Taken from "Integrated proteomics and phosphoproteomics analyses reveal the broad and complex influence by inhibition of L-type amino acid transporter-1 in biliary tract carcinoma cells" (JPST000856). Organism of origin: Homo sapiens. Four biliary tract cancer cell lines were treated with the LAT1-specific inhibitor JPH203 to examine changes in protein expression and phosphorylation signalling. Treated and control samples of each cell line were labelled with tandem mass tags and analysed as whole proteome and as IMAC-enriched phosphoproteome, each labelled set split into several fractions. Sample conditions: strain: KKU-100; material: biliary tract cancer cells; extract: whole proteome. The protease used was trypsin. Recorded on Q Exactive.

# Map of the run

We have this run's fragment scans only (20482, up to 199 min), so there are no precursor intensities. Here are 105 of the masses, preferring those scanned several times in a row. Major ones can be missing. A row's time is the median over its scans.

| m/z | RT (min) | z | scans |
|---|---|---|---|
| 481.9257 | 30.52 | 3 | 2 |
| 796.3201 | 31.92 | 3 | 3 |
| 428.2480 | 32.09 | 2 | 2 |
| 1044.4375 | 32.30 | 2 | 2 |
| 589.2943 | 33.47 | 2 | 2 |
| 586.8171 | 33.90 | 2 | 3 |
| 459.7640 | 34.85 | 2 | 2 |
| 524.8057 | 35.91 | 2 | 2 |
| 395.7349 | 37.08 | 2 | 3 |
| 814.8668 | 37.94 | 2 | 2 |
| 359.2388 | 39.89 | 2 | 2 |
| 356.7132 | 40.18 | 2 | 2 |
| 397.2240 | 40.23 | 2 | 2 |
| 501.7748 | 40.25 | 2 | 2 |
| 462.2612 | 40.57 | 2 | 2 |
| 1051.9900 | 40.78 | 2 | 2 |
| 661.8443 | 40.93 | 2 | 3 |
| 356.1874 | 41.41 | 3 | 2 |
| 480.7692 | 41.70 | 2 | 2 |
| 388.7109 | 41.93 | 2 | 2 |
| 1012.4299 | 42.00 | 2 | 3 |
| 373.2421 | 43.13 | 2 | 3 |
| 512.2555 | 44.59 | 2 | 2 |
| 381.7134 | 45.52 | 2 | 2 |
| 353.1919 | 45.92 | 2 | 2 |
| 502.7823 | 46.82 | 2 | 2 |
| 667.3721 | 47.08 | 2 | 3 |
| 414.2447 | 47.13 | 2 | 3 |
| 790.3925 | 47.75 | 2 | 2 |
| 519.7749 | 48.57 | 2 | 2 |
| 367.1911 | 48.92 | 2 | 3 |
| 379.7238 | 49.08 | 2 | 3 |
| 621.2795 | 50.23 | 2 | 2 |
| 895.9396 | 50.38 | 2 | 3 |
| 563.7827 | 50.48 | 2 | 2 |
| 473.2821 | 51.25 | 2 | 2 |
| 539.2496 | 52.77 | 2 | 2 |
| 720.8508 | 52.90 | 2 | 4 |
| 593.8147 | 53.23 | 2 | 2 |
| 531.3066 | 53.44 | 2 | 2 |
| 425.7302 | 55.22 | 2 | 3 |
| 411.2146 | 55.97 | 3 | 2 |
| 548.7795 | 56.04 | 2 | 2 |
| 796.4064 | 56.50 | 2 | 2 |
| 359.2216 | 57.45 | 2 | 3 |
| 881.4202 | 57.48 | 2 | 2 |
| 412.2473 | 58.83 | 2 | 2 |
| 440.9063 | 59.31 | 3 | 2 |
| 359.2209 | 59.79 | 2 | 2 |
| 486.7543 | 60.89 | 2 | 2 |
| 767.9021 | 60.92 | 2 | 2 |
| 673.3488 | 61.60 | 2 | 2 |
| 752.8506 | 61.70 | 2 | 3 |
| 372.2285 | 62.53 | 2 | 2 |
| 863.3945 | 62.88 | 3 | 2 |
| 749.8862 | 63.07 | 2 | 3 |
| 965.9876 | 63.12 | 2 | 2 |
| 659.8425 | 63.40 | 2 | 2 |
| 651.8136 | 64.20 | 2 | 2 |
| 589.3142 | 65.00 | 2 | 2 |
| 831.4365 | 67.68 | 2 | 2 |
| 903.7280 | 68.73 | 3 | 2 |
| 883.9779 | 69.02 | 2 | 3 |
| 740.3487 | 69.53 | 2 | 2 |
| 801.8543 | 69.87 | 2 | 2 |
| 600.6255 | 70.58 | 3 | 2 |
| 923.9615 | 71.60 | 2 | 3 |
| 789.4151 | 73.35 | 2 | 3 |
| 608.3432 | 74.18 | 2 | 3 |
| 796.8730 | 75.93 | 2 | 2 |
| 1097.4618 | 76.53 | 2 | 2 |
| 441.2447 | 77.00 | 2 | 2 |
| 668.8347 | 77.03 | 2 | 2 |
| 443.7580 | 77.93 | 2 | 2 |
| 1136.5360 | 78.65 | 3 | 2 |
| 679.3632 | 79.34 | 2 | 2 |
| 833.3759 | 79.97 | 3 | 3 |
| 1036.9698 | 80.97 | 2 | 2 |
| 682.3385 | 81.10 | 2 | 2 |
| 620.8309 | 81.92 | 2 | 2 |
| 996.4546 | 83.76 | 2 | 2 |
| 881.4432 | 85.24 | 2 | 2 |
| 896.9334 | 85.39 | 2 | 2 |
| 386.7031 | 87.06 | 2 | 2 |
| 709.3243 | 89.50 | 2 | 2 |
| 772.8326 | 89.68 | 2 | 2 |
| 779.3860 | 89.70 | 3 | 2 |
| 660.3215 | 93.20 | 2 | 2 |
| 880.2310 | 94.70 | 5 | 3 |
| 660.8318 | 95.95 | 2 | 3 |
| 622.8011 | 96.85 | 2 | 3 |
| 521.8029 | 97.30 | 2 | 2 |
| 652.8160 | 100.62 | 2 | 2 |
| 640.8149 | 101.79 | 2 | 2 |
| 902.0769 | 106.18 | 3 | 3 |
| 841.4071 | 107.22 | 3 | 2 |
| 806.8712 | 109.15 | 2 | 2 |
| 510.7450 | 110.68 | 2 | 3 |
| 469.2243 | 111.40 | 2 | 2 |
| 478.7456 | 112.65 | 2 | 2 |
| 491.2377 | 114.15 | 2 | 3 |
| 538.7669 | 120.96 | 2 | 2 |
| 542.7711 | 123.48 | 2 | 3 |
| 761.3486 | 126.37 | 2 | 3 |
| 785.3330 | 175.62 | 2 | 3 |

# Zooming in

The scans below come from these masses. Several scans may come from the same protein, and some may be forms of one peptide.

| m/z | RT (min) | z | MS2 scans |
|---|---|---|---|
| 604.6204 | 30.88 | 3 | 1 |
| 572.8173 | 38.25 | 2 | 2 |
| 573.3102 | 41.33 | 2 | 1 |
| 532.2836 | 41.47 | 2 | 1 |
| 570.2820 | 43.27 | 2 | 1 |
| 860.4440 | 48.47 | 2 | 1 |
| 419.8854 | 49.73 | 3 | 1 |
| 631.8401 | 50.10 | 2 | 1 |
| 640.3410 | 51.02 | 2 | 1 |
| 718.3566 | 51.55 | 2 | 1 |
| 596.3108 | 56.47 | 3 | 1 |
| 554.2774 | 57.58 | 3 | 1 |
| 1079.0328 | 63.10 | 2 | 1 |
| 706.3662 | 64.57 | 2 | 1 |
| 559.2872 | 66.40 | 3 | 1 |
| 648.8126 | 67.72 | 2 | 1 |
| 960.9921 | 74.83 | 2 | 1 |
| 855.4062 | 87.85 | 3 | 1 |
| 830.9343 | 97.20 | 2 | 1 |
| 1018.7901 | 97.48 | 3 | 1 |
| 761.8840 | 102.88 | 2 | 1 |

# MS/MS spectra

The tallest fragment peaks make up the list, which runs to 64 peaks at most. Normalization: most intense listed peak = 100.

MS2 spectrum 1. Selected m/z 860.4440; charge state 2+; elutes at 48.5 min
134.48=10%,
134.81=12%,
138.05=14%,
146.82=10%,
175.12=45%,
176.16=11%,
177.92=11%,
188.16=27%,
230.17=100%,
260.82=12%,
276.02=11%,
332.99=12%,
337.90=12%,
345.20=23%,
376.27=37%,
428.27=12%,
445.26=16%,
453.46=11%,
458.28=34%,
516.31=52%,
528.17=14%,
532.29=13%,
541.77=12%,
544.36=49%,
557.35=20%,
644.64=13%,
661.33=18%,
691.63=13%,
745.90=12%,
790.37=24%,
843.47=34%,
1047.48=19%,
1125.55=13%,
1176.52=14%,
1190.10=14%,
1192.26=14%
Putative IDs:
- (tmt)-SQSEEQEEPAK(tmt): 99%
Peak identities: 376.27 (y1), 544.36 (y3), 445.26 (b2), 532.29 (b3), 661.33 (b4), 790.37 (b5), 1047.48 (b7), 1176.52 (b8), 230.17 (intact tag)

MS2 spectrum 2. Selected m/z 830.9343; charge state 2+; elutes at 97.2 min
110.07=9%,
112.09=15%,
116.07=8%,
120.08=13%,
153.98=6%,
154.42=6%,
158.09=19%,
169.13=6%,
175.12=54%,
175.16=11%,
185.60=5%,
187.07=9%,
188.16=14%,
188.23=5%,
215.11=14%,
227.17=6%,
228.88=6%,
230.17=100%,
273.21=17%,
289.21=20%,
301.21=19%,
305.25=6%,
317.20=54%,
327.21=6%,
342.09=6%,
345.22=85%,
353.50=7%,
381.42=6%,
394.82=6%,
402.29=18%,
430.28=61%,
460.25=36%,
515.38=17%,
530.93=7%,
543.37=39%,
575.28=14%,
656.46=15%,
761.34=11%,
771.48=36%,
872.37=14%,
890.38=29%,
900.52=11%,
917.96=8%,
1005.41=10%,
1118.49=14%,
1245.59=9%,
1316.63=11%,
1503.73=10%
Putative IDs:
- (tmt)-SLIIDEGEDDLGR: 99%
Peak identities: 175.12 (y1), 345.22 (y3), 460.25 (y4), 575.28 (y5), 761.34 (y7), 890.38 (y8), 1005.41 (y9), 1118.49 (y10), 317.20 (b1), 430.28 (b2), 543.37 (b3), 656.46 (b4), 771.48 (b5), 900.52 (b6), 1316.63 (b10), 158.09 (y1-NH3), 215.11 (y2-NH3), 327.21 (y3-H2O), 872.37 (y8-H2O), 289.21 (a1), 402.29 (a2), 515.38 (a3), 187.07 (int. EG), 227.17 (int. LI), 112.09 (R-NH3 immonium), 230.17 (intact tag)

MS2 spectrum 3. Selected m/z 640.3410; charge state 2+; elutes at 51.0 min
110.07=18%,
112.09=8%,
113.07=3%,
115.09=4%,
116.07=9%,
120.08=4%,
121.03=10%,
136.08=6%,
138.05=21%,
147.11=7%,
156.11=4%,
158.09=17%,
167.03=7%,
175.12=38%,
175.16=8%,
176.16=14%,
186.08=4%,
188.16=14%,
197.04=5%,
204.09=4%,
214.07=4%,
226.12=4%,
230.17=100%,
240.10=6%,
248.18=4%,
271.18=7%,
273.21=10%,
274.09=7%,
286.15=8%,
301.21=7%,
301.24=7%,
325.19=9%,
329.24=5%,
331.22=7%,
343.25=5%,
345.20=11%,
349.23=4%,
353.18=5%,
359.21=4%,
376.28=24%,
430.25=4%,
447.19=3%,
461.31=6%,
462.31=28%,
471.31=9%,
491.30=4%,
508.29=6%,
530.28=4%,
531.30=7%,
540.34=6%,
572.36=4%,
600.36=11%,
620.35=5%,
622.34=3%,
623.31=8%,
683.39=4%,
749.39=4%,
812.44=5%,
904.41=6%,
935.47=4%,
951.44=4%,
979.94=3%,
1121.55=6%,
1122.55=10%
Putative IDs:
- (tmt)-VSDEEDK(tmt): 70%
Peak identities: 376.28 (y1), 491.30 (y2), 620.35 (y3), 749.39 (y4), 951.44 (y6), 329.24 (b1), 531.30 (b3), 904.41 (b6), 301.24 (a1), 230.17 (intact tag)

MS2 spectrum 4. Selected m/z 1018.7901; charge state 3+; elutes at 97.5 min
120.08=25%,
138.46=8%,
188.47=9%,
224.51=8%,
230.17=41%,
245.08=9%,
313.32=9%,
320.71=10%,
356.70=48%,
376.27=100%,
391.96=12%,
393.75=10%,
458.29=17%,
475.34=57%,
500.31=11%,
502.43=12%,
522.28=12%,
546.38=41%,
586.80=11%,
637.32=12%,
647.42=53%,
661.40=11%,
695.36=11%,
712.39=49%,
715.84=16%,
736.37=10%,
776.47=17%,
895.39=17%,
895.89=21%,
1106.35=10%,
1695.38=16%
Putative IDs:
- (tmt)-NRPDYVS(ph)EEEEDDEDFETAVK(tmt): 99%
Peak identities: 376.27 (y1), 475.34 (y2), 546.38 (y3), 647.42 (y4), 776.47 (y5), 500.31 (b2), 712.39 (b4), 356.70 (b4²⁺), 695.36 (b4-NH3), 522.28 (b7-H3PO4²⁺), 586.80 (b8-H3PO4²⁺), 715.84 (b10-H3PO4²⁺), 895.39 (b13-H3PO4²⁺), 245.08 (int. ED), 120.08 (F immonium), 230.17 (intact tag), 895.89 (b13-H3PO4²⁺ 13C)

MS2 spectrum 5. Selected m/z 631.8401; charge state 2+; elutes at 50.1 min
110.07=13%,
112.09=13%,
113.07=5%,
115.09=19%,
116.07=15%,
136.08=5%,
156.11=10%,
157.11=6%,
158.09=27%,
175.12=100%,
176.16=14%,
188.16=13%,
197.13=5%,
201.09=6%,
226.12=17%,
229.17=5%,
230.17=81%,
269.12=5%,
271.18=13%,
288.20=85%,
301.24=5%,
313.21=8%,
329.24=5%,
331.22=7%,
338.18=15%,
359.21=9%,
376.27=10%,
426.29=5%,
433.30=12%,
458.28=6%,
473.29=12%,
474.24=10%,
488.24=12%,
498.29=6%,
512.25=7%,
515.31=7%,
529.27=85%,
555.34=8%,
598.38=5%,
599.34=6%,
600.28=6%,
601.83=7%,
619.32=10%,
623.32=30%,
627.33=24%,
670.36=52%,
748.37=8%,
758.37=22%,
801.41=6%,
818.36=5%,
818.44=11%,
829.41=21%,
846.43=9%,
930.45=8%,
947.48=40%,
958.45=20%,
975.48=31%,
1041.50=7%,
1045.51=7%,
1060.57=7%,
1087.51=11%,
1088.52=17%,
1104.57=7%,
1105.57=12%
Putative IDs:
- (tmt)-EREMAEIR: 99%
Peak identities: 175.12 (y1), 288.20 (y2), 619.32 (y5), 748.37 (y6), 359.21 (b1), 515.31 (b2), 846.43 (b5), 975.48 (b6), 488.24 (b6²⁺), 157.11 (y1-H2O), 158.09 (y1-NH3), 271.18 (y2-NH3), 498.29 (b2-NH3), 627.33 (b3-NH3), 758.37 (b4-NH3), 829.41 (b5-NH3), 958.45 (b6-NH3), 331.22 (a1), 818.44 (a5), 947.48 (a6), 623.32 (precursor-NH3²⁺), 201.09 (int. AE), 112.09 (R-NH3 immonium), 230.17 (intact tag)

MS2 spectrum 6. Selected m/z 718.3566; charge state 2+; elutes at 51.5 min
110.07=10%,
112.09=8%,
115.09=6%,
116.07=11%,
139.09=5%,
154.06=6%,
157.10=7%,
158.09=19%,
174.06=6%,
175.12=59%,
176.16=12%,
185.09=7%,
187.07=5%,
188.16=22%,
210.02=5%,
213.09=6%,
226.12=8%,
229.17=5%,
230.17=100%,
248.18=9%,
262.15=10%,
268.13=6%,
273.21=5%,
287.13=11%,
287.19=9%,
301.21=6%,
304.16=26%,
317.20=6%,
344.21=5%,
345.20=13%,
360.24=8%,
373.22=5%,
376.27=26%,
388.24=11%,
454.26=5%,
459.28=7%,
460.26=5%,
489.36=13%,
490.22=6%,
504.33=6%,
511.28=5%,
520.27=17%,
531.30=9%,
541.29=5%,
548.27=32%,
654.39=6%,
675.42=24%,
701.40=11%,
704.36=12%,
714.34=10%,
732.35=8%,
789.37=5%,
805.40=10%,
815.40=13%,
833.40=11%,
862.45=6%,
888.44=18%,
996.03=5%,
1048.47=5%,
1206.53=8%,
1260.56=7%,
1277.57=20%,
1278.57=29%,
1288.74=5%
Putative IDs:
- (tmt)-GTC(cam)PSTLGEER: 99%
Peak identities: 175.12 (y1), 304.16 (y2), 490.22 (y4), 704.36 (y6), 888.44 (y8), 1048.47 (y9), 287.19 (b1), 388.24 (b2), 548.27 (b3), 732.35 (b5), 833.40 (b6), 158.09 (y1-NH3), 287.13 (y2-NH3), 714.34 (b5-H2O), 815.40 (b6-H2O), 360.24 (a2), 520.27 (a3), 805.40 (a6), 112.09 (R-NH3 immonium), 230.17 (intact tag)

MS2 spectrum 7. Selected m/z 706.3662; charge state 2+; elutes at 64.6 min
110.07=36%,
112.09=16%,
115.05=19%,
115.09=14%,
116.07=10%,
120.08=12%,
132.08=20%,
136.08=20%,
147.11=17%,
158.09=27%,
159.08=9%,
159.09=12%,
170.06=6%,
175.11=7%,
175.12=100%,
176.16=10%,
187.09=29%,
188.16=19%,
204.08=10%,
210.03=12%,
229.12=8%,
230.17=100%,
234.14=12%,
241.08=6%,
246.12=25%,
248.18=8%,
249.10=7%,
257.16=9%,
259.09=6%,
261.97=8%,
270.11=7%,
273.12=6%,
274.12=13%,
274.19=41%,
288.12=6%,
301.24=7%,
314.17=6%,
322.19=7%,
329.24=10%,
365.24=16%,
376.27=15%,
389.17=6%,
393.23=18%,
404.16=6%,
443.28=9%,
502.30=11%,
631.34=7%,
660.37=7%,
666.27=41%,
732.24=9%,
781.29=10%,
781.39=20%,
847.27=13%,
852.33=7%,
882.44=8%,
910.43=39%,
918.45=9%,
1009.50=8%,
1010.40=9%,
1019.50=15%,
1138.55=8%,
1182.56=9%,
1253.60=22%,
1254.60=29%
Putative IDs:
- (tmt)-YTTGEEVEVR: 99%
Peak identities: 175.12 (y1), 274.19 (y2), 502.30 (y4), 631.34 (y5), 918.45 (y8), 1019.50 (y9), 393.23 (b1), 781.39 (b5), 910.43 (b6), 1009.50 (b7), 1138.55 (b8), 158.09 (y1-NH3), 257.16 (y2-NH3), 365.24 (a1), 882.44 (a6), 270.11 (int. TGE-H2O), 288.12 (int. TGE), 389.17 (int. TTGE), 112.09 (R-NH3 immonium), 136.08 (Y immonium), 230.17 (intact tag)

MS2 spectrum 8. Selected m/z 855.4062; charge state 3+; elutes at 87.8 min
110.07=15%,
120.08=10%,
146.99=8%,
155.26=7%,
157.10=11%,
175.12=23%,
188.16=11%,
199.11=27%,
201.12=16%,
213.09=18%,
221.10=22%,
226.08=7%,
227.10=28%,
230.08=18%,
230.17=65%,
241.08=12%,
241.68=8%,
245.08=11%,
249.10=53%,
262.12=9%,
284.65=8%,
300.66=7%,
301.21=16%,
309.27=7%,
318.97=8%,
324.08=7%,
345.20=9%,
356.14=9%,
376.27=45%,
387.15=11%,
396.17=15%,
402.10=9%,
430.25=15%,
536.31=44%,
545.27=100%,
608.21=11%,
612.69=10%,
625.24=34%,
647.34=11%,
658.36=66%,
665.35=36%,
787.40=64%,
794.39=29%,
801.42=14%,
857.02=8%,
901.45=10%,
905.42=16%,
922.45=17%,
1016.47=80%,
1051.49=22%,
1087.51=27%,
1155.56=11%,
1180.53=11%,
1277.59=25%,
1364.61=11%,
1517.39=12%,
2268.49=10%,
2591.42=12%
Putative IDs:
- (tmt)-AEDIENDALSPEEQEEC(cam)K(tmt): 99%
Peak identities: 376.27 (y1), 536.31 (y2), 665.35 (y3), 794.39 (y4), 922.45 (y5), 1051.49 (y6), 1180.53 (y7), 1277.59 (y8), 1364.61 (y9), 301.21 (b1), 430.25 (b2), 545.27 (b3), 658.36 (b4), 787.40 (b5), 901.45 (b6), 1016.47 (b7), 1087.51 (b8), 647.34 (y3-H2O), 905.42 (y5-NH3), 199.11 (int. PE-CO), 201.12 (int. LS), 227.10 (int. PE), 230.08 (int. ND), 245.08 (int. ED), 356.14 (int. PEE), 387.15 (int. EEQ), 230.17 (intact tag)

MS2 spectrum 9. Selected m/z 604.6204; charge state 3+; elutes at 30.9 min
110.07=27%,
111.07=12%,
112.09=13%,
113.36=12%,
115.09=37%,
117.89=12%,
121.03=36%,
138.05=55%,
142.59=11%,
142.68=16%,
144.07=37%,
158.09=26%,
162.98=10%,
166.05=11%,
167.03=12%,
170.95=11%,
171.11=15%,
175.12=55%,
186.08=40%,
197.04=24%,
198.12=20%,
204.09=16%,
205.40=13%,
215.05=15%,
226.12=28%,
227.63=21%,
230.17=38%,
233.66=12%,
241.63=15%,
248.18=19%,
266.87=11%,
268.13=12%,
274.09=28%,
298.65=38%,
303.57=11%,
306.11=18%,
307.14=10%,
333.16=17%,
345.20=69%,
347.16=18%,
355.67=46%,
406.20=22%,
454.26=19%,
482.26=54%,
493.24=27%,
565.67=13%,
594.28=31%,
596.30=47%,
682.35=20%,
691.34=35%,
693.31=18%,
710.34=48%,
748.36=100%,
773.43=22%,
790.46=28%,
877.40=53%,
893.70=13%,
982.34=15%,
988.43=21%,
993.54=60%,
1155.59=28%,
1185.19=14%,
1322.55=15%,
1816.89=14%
Putative IDs:
- (tmt)-DHNNPQEGPTSSSGR: 99%
Peak identities: 175.12 (y1), 406.20 (y4), 493.24 (y5), 594.28 (y6), 691.34 (y7), 748.36 (y8), 877.40 (y9), 345.20 (b1), 482.26 (b2), 241.63 (b2²⁺), 596.30 (b3), 298.65 (b3²⁺), 710.34 (b4), 355.67 (b4²⁺), 158.09 (y1-NH3), 988.43 (y10-NH3), 693.31 (b4-NH3), 347.16 (b4-NH3²⁺), 454.26 (a2), 682.35 (a4), 198.12 (int. PQ-CO), 226.12 (int. PQ), 110.07 (H immonium), 112.09 (R-NH3 immonium), 230.17 (intact tag)

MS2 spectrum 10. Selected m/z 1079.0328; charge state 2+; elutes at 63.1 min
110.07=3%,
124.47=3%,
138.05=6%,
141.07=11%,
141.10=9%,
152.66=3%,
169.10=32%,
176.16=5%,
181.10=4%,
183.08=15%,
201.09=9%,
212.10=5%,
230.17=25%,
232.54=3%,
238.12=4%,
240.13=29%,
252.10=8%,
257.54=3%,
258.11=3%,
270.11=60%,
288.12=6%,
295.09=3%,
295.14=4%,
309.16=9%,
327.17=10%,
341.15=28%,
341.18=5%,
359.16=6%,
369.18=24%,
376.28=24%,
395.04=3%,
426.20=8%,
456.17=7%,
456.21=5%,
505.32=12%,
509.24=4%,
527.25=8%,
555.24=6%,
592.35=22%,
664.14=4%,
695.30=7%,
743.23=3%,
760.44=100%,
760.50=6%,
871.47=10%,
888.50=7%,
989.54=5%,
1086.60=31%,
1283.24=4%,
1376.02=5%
Putative IDs:
- (ac)-SASAPAAEGEGTPTQPASEK(tmt): 99%
Peak identities: 376.28 (y1), 505.32 (y2), 592.35 (y3), 760.44 (y5), 888.50 (y6), 989.54 (y7), 1086.60 (y8), 201.09 (b2), 288.12 (b3), 359.16 (b4), 456.21 (b5), 527.25 (b6), 871.47 (y6-NH3), 183.08 (b2-H2O), 270.11 (b3-H2O), 341.15 (b4-H2O), 509.24 (b6-H2O), 141.10 (int. AP-CO), 169.10 (int. AP), 240.13 (int. APA), 258.11 (int. AEG), 309.16 (int. PTQ-H2O), 327.17 (int. PTQ), 369.18 (int. PAAE), 426.20 (int. PAAEG), 555.24 (int. PAAEGE), 230.17 (intact tag)

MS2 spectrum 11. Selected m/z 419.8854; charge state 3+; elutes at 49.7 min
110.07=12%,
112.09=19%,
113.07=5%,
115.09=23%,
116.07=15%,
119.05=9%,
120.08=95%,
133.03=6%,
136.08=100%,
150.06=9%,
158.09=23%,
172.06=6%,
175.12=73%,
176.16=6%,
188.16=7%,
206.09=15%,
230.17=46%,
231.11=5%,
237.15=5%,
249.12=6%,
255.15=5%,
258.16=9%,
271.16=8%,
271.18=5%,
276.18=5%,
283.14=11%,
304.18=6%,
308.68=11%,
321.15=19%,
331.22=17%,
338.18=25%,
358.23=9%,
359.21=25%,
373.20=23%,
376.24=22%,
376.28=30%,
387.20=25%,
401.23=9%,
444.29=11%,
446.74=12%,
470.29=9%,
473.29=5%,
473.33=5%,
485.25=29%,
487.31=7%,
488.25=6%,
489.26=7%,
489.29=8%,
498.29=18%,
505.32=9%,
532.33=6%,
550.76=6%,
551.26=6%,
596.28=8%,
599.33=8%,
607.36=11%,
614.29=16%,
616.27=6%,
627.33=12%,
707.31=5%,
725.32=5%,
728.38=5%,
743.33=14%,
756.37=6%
Putative IDs:
- (tmt)-EREEFYR: 99%
Peak identities: 175.12 (y1), 338.18 (y2), 485.25 (y3), 614.29 (y4), 743.33 (y5), 359.21 (b1), 258.16 (b2²⁺), 387.20 (b4²⁺), 158.09 (y1-NH3), 321.15 (y2-NH3), 596.28 (y4-H2O), 725.32 (y5-H2O), 498.29 (b2-NH3), 627.33 (b3-NH3), 756.37 (b4-NH3), 331.22 (a1), 112.09 (R-NH3 immonium), 120.08 (F immonium), 136.08 (Y immonium), 230.17 (intact tag)

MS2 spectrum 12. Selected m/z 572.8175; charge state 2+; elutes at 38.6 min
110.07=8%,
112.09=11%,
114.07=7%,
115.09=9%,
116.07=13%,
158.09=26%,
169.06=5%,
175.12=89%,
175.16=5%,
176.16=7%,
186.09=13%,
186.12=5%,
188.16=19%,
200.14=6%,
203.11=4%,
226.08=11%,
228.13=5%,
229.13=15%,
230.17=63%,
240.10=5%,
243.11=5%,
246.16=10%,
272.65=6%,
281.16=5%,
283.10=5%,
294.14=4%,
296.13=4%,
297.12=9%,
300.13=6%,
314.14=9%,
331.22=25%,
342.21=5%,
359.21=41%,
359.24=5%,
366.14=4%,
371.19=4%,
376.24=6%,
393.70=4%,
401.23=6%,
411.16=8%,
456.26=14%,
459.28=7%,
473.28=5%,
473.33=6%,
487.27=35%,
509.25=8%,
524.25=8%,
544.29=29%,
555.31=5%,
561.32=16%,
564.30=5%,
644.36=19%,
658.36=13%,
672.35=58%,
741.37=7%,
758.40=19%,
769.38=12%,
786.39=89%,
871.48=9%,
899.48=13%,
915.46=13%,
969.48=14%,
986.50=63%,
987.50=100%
Putative IDs:
- (tmt)-EQGQNLAR: 99%
Peak identities: 175.12 (y1), 246.16 (y2), 359.24 (y3), 473.28 (y4), 658.36 (y6), 359.21 (b1), 487.27 (b2), 544.29 (b3), 672.35 (b4), 786.39 (b5), 899.48 (b6), 158.09 (y1-NH3), 229.13 (y2-NH3), 342.21 (y3-NH3), 456.26 (y4-NH3), 331.22 (a1), 459.28 (a2), 644.36 (a4), 758.40 (a5), 871.48 (a6), 564.30 (precursor-NH3²⁺), 186.09 (int. QG), 200.14 (int. NL-CO), 228.13 (int. NL), 243.11 (int. QN), 300.13 (int. GQN), 314.14 (int. QGQ), 112.09 (R-NH3 immonium), 230.17 (intact tag)

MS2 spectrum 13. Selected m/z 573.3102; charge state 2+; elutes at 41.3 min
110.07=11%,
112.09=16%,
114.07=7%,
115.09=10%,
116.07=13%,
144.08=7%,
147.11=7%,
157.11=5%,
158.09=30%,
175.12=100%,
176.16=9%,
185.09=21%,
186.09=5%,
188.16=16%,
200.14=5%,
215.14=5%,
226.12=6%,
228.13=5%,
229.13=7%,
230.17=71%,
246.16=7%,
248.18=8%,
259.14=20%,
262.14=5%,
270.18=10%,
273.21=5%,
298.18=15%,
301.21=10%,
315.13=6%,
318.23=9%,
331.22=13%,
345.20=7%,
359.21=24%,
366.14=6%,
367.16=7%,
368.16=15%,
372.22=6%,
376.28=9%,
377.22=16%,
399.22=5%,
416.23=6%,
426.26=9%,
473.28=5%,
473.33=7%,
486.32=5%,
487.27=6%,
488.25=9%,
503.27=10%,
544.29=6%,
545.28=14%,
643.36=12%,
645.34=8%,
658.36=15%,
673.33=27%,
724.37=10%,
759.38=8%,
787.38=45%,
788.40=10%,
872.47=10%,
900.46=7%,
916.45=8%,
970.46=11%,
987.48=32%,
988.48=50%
Relative to scan 12, this peptide measures about 0.99 Da heavier. Shared peaks include scan 12's y1, y2, y4 and y6. Shifted by that mass: scan 12's b2 to 488.25, b3 to 545.28, b4 to 673.33, b5 to 787.38, b6 to 900.46.
Putative IDs:
- (tmt)-EQ(deam)GQNLAR: 98%
Peak identities: 175.12 (y1), 246.16 (y2), 473.28 (y4), 658.36 (y6), 488.25 (b2), 545.28 (b3), 673.33 (b4), 787.38 (b5), 900.46 (b6), 157.11 (y1-H2O), 158.09 (y1-NH3), 229.13 (y2-NH3), 331.22 (a1), 645.34 (a4), 759.38 (a5), 872.47 (a6), 315.13 (int. Q(deam)GQ), 112.09 (R-NH3 immonium), 230.17 (intact tag)

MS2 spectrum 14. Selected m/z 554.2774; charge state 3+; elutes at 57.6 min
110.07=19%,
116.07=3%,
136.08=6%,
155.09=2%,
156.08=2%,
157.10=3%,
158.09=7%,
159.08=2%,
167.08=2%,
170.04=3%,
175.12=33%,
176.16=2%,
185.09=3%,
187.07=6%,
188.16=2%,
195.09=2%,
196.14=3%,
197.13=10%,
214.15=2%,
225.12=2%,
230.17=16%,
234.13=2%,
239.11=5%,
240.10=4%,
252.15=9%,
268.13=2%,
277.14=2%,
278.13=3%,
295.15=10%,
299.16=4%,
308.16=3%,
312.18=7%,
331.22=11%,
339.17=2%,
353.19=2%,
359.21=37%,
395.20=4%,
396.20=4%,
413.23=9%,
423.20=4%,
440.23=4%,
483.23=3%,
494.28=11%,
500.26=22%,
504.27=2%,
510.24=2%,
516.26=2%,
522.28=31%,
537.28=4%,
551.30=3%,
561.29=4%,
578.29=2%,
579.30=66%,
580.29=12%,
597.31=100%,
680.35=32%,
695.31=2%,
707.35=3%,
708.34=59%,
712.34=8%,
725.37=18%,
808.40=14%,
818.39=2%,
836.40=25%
Putative IDs:
- (tmt)-EYGEQIDPSTHR: 99%
Peak identities: 175.12 (y1), 312.18 (y2), 413.23 (y3), 500.26 (y4), 597.31 (y5), 299.16 (y5²⁺), 712.34 (y6), 359.21 (b1), 522.28 (b2), 579.30 (b3), 708.34 (b4), 836.40 (b5), 158.09 (y1-NH3), 295.15 (y2-NH3), 396.20 (y3-NH3), 483.23 (y4-NH3), 580.29 (y5-NH3), 695.31 (y6-NH3), 504.27 (b2-H2O), 561.29 (b3-H2O), 818.39 (b5-H2O), 331.22 (a1), 494.28 (a2), 551.30 (a3), 680.35 (a4), 808.40 (a5), 157.10 (int. PS-CO), 159.08 (int. GE-CO), 167.08 (int. PS-H2O), 185.09 (int. PS), 187.07 (int. GE), 239.11 (int. TH), 423.20 (int. PSTH), 110.07 (H immonium), 136.08 (Y immonium), 230.17 (intact tag)

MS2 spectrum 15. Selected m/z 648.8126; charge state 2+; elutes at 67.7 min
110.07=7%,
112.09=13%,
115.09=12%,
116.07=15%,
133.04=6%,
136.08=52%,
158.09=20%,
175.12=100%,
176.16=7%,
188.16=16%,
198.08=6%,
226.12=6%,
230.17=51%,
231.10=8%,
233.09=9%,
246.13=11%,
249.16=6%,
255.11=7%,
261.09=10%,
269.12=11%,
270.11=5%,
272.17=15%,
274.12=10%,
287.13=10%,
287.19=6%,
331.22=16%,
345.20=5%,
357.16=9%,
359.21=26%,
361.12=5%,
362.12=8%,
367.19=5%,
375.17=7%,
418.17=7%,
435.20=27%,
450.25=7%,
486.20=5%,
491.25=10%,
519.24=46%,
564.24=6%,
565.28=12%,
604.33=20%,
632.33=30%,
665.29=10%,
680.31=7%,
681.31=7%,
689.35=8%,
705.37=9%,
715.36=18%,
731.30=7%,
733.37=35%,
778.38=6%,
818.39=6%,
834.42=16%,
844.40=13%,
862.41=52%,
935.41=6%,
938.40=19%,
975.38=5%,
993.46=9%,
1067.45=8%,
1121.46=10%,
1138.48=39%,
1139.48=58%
Putative IDs:
- (tmt)-EC(cam)LTEMER: 99%
Peak identities: 175.12 (y1), 435.20 (y3), 564.24 (y4), 665.29 (y5), 778.38 (y6), 938.40 (y7), 359.21 (b1), 519.24 (b2), 632.33 (b3), 733.37 (b4), 862.41 (b5), 993.46 (b6), 158.09 (y1-NH3), 287.13 (y2-NH3), 418.17 (y3-NH3), 715.36 (b4-H2O), 844.40 (b5-H2O), 331.22 (a1), 491.25 (a2), 604.33 (a3), 705.37 (a4), 834.42 (a5), 231.10 (int. TE), 233.09 (int. EM-CO), 246.13 (int. C(cam)L-CO), 261.09 (int. EM), 274.12 (int. C(cam)L), 357.16 (int. C(cam)LT-H2O), 375.17 (int. C(cam)LT), 112.09 (R-NH3 immonium), 133.04 (C(cam) immonium), 230.17 (intact tag)

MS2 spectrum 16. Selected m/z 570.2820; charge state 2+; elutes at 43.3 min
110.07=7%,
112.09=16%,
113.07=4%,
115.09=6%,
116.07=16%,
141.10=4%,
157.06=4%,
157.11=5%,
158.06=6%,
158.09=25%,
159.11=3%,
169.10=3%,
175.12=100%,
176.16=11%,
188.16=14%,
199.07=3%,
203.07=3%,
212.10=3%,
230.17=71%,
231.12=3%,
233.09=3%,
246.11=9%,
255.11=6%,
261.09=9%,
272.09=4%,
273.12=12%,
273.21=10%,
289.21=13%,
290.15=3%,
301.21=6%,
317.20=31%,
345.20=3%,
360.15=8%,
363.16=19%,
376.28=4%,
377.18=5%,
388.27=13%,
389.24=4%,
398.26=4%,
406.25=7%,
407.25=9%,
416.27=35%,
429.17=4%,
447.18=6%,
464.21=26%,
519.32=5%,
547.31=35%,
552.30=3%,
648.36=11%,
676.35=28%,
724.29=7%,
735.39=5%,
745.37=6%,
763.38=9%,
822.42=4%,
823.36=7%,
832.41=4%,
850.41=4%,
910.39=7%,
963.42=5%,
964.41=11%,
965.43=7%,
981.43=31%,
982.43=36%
Putative IDs:
- (tmt)-SVMESSDR: 99%
Peak identities: 175.12 (y1), 290.15 (y2), 377.18 (y3), 464.21 (y4), 724.29 (y6), 823.36 (y7), 317.20 (b1), 416.27 (b2), 547.31 (b3), 676.35 (b4), 763.38 (b5), 850.41 (b6), 965.43 (b7), 157.11 (y1-H2O), 158.09 (y1-NH3), 273.12 (y2-NH3), 360.15 (y3-NH3), 447.18 (y4-NH3), 398.26 (b2-H2O), 745.37 (b5-H2O), 832.41 (b6-H2O), 289.21 (a1), 388.27 (a2), 519.32 (a3), 648.36 (a4), 735.39 (a5), 822.42 (a6), 203.07 (int. SD), 231.12 (int. VM), 233.09 (int. ME-CO), 261.09 (int. ME), 112.09 (R-NH3 immonium), 230.17 (intact tag)

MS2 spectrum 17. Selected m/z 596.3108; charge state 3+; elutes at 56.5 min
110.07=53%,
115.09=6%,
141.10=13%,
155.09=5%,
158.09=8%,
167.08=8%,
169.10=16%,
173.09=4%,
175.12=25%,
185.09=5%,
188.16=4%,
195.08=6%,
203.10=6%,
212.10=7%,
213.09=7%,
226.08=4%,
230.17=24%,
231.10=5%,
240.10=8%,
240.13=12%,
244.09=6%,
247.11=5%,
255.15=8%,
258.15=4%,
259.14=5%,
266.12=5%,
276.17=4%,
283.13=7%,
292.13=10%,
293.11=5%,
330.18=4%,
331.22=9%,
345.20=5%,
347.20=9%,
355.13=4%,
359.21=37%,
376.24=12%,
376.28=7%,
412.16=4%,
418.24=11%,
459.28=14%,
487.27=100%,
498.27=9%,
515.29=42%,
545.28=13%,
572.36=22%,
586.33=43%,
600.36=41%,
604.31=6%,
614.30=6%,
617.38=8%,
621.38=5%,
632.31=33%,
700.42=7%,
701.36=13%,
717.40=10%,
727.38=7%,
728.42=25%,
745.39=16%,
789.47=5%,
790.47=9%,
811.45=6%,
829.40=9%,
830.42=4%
Putative IDs:
- (tmt)-EQLQTEQDAPAATR: 99%
Peak identities: 175.12 (y1), 276.17 (y2), 347.20 (y3), 418.24 (y4), 515.29 (y5), 258.15 (y5²⁺), 586.33 (y6), 701.36 (y7), 359.21 (b1), 487.27 (b2), 600.36 (b3), 728.42 (b4), 158.09 (y1-NH3), 259.14 (y2-NH3), 330.18 (y3-NH3), 498.27 (y5-NH3), 811.45 (b5-H2O), 331.22 (a1), 459.28 (a2), 572.36 (a3), 700.42 (a4), 141.10 (int. AP-CO), 169.10 (int. AP), 173.09 (int. AT), 203.10 (int. TE-CO), 213.09 (int. TE-H2O), 231.10 (int. TE), 240.13 (int. APA), 244.09 (int. QD), 230.17 (intact tag)

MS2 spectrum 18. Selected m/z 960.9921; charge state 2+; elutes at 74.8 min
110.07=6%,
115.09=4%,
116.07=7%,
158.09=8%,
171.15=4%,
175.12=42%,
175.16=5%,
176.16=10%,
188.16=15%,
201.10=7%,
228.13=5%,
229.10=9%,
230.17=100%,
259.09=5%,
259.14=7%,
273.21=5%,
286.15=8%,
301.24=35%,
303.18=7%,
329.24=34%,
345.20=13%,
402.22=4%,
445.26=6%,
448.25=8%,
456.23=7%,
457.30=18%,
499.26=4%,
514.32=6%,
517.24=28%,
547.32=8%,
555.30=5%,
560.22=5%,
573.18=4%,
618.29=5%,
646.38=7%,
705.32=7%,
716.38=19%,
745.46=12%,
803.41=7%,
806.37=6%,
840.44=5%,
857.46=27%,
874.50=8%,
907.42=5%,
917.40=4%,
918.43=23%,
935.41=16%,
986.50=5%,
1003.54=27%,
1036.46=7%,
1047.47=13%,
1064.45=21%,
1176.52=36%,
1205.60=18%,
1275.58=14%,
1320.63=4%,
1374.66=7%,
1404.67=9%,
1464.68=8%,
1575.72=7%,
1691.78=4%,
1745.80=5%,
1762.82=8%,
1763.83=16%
Putative IDs:
- (tmt)-VQGSDSDEEVVVATTR: 99%
Peak identities: 175.12 (y1), 448.25 (y4), 547.32 (y5), 646.38 (y6), 745.46 (y7), 874.50 (y8), 1003.54 (y9), 1205.60 (y11), 1320.63 (y12), 1464.68 (y14), 329.24 (b1), 457.30 (b2), 514.32 (b3), 716.38 (b5), 803.41 (b6), 918.43 (b7), 1047.47 (b8), 1176.52 (b9), 1275.58 (b10), 1374.66 (b11), 158.09 (y1-NH3), 259.14 (y2-NH3), 857.46 (y8-NH3), 986.50 (y9-NH3), 1575.72 (y15-NH3), 301.24 (a1), 259.09 (int. EE), 230.17 (intact tag)

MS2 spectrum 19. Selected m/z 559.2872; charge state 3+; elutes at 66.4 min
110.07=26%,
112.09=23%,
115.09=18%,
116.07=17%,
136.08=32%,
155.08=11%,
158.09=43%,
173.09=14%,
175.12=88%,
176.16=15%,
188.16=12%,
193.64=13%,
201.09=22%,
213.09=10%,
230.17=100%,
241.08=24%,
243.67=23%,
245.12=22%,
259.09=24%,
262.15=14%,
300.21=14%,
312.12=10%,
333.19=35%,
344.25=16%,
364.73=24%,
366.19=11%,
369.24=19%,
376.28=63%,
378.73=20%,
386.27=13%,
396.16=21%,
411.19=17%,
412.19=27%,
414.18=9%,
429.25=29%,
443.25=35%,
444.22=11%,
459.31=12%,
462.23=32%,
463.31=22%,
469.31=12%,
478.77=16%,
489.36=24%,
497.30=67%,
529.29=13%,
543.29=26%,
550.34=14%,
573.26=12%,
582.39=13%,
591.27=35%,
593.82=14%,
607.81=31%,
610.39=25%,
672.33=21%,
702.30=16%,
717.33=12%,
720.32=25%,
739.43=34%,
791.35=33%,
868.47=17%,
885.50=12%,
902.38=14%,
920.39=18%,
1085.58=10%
Putative IDs:
- (tmt)-RQLEEAEEEASR: 99%
Peak identities: 175.12 (y1), 262.15 (y2), 333.19 (y3), 462.23 (y4), 591.27 (y5), 720.32 (y6), 791.35 (y7), 920.39 (y8), 386.27 (b1), 193.64 (b1²⁺), 378.73 (b4²⁺), 885.50 (b5), 443.25 (b5²⁺), 478.77 (b6²⁺), 1085.58 (b7), 543.29 (b7²⁺), 607.81 (b8²⁺), 672.33 (b9²⁺), 158.09 (y1-NH3), 245.12 (y2-NH3), 444.22 (y4-H2O), 573.26 (y5-H2O), 702.30 (y6-H2O), 902.38 (y8-H2O), 497.30 (b2-NH3), 610.39 (b3-NH3), 739.43 (b4-NH3), 868.47 (b5-NH3), 173.09 (int. EA-CO), 201.09 (int. EA), 241.08 (int. EE-H2O), 259.09 (int. EE), 112.09 (R-NH3 immonium), 230.17 (intact tag)

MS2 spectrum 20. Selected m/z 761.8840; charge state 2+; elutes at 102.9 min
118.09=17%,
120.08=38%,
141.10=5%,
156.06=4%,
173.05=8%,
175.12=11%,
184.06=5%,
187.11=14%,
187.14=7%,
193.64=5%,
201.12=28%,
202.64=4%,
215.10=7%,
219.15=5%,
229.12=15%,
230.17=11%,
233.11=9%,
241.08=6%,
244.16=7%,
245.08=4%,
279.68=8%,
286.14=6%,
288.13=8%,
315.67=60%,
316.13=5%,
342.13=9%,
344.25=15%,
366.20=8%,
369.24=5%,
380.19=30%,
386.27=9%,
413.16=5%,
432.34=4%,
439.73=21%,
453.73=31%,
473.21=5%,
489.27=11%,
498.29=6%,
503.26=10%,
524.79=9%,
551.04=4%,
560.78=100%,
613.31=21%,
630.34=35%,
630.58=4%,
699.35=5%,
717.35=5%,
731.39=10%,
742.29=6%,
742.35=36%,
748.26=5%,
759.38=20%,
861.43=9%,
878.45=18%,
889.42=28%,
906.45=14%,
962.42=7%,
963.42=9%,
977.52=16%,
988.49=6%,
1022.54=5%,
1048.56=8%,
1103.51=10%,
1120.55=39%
Putative IDs:
- (tmt)-REDEFVDLGDV: 98%
Peak identities: 118.09 (y1), 233.11 (y2), 386.27 (b1), 630.34 (b3), 759.38 (b4), 906.45 (b5), 453.73 (b5²⁺), 503.26 (b6²⁺), 1120.55 (b7), 560.78 (b7²⁺), 215.10 (y2-H2O), 498.29 (b2-NH3), 613.31 (b3-NH3), 742.35 (b4-NH3), 889.42 (b5-NH3), 988.49 (b6-NH3), 1103.51 (b7-NH3), 731.39 (a4), 878.45 (a5), 173.05 (int. GD), 201.12 (int. DL-CO), 229.12 (int. DL), 245.08 (int. ED), 286.14 (int. DLG), 120.08 (F immonium), 230.17 (intact tag)

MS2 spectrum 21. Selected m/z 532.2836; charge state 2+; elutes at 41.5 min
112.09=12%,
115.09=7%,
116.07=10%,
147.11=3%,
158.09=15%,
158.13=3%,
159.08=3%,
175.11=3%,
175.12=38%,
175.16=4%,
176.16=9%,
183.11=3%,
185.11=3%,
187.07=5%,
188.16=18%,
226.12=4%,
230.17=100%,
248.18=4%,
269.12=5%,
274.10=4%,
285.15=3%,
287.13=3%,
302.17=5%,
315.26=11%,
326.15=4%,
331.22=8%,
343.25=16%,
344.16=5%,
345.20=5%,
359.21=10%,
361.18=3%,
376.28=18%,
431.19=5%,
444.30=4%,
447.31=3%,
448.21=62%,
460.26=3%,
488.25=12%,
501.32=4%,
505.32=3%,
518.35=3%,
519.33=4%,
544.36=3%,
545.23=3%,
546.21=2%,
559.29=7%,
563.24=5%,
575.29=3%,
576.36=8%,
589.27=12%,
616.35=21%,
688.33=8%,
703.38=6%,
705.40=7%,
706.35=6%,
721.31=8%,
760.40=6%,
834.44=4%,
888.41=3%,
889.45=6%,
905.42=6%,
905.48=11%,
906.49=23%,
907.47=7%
Putative IDs:
- (tmt)-ITGN(deam)SGER: 99%
Peak identities: 175.12 (y1), 361.18 (y3), 448.21 (y4), 563.24 (y5), 721.31 (y7), 343.25 (b1), 444.30 (b2), 501.32 (b3), 616.35 (b4), 703.38 (b5), 760.40 (b6), 889.45 (b7), 158.09 (y1-NH3), 287.13 (y2-NH3), 344.16 (y3-NH3), 431.19 (y4-NH3), 545.23 (y5-H2O), 546.21 (y5-NH3), 315.26 (a1), 274.10 (int. TGN(deam)), 112.09 (R-NH3 immonium), 230.17 (intact tag)

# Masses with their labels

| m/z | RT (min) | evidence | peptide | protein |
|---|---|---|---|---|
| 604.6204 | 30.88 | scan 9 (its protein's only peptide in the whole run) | (tmt)-DHNNPQEGPTSSSGR | RNASEL (rests on one peptide) |
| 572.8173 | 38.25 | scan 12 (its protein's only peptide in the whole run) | (tmt)-EQGQNLAR | RAP1A (or a close relative) (rests on one peptide) |
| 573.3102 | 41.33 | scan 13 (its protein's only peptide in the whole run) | (tmt)-EQ(deam)GQNLAR | RAP1A (or a close relative) (rests on one peptide) |
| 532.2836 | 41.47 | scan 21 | (tmt)-ITGN(deam)SGER | CCS |
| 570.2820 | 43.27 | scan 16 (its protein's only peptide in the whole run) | (tmt)-SVMESSDR | NUP35 (rests on one peptide) |
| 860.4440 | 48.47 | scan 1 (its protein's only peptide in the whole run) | (tmt)-SQSEEQEEPAK(tmt) | PNPLA8 (rests on one peptide) |
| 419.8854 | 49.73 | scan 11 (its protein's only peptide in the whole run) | (tmt)-EREEFYR | ATP6V1D (rests on one peptide) |
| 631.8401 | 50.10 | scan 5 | (tmt)-EREMAEIR | LMNB1 |
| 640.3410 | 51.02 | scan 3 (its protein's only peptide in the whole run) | (tmt)-VSDEEDK(tmt) (uncertain) | CENPC, if the peptide is right (rests on one peptide) |
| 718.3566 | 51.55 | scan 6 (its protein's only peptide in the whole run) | (tmt)-GTC(cam)PSTLGEER | PNKD (rests on one peptide) |
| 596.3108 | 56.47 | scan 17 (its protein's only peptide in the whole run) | (tmt)-EQLQTEQDAPAATR | RNF170 (rests on one peptide) |
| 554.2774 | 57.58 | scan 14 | (tmt)-EYGEQIDPSTHR | CNPY2 |
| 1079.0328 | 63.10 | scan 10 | (ac)-SASAPAAEGEGTPTQPASEK(tmt) | DEK |
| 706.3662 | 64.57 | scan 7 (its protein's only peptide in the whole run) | (tmt)-YTTGEEVEVR | SUPV3L1 (rests on one peptide) |
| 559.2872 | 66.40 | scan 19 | (tmt)-RQLEEAEEEASR | MYH14 |
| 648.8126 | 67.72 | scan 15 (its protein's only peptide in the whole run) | (tmt)-EC(cam)LTEMER | GID8 (rests on one peptide) |
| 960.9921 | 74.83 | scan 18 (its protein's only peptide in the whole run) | (tmt)-VQGSDSDEEVVVATTR | VARS1 (rests on one peptide) |
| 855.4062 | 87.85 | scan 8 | (tmt)-AEDIENDALSPEEQEEC(cam)K(tmt) | RANBP2 |
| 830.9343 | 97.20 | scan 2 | (tmt)-SLIIDEGEDDLGR | CCS |
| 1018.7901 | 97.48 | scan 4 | (tmt)-NRPDYVS(ph)EEEEDDEDFETAVK(tmt) | RANBP2 |
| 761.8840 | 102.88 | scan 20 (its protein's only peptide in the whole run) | (tmt)-REDEFVDLGDV | MTMR12 (rests on one peptide) |

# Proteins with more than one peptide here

- Scans 2 and 21: 2 peptides of Copper chaperone for superoxide dismutase (CCS, O14618). These scans cover residues 197-209 and 217-224 of its 274 residues.
- Scans 4 and 8: 2 peptides of E3 SUMO-protein ligase RanBP2 (RANBP2, P49792). These scans cover residues 691-708 and 2662-2682 of its 3224 residues.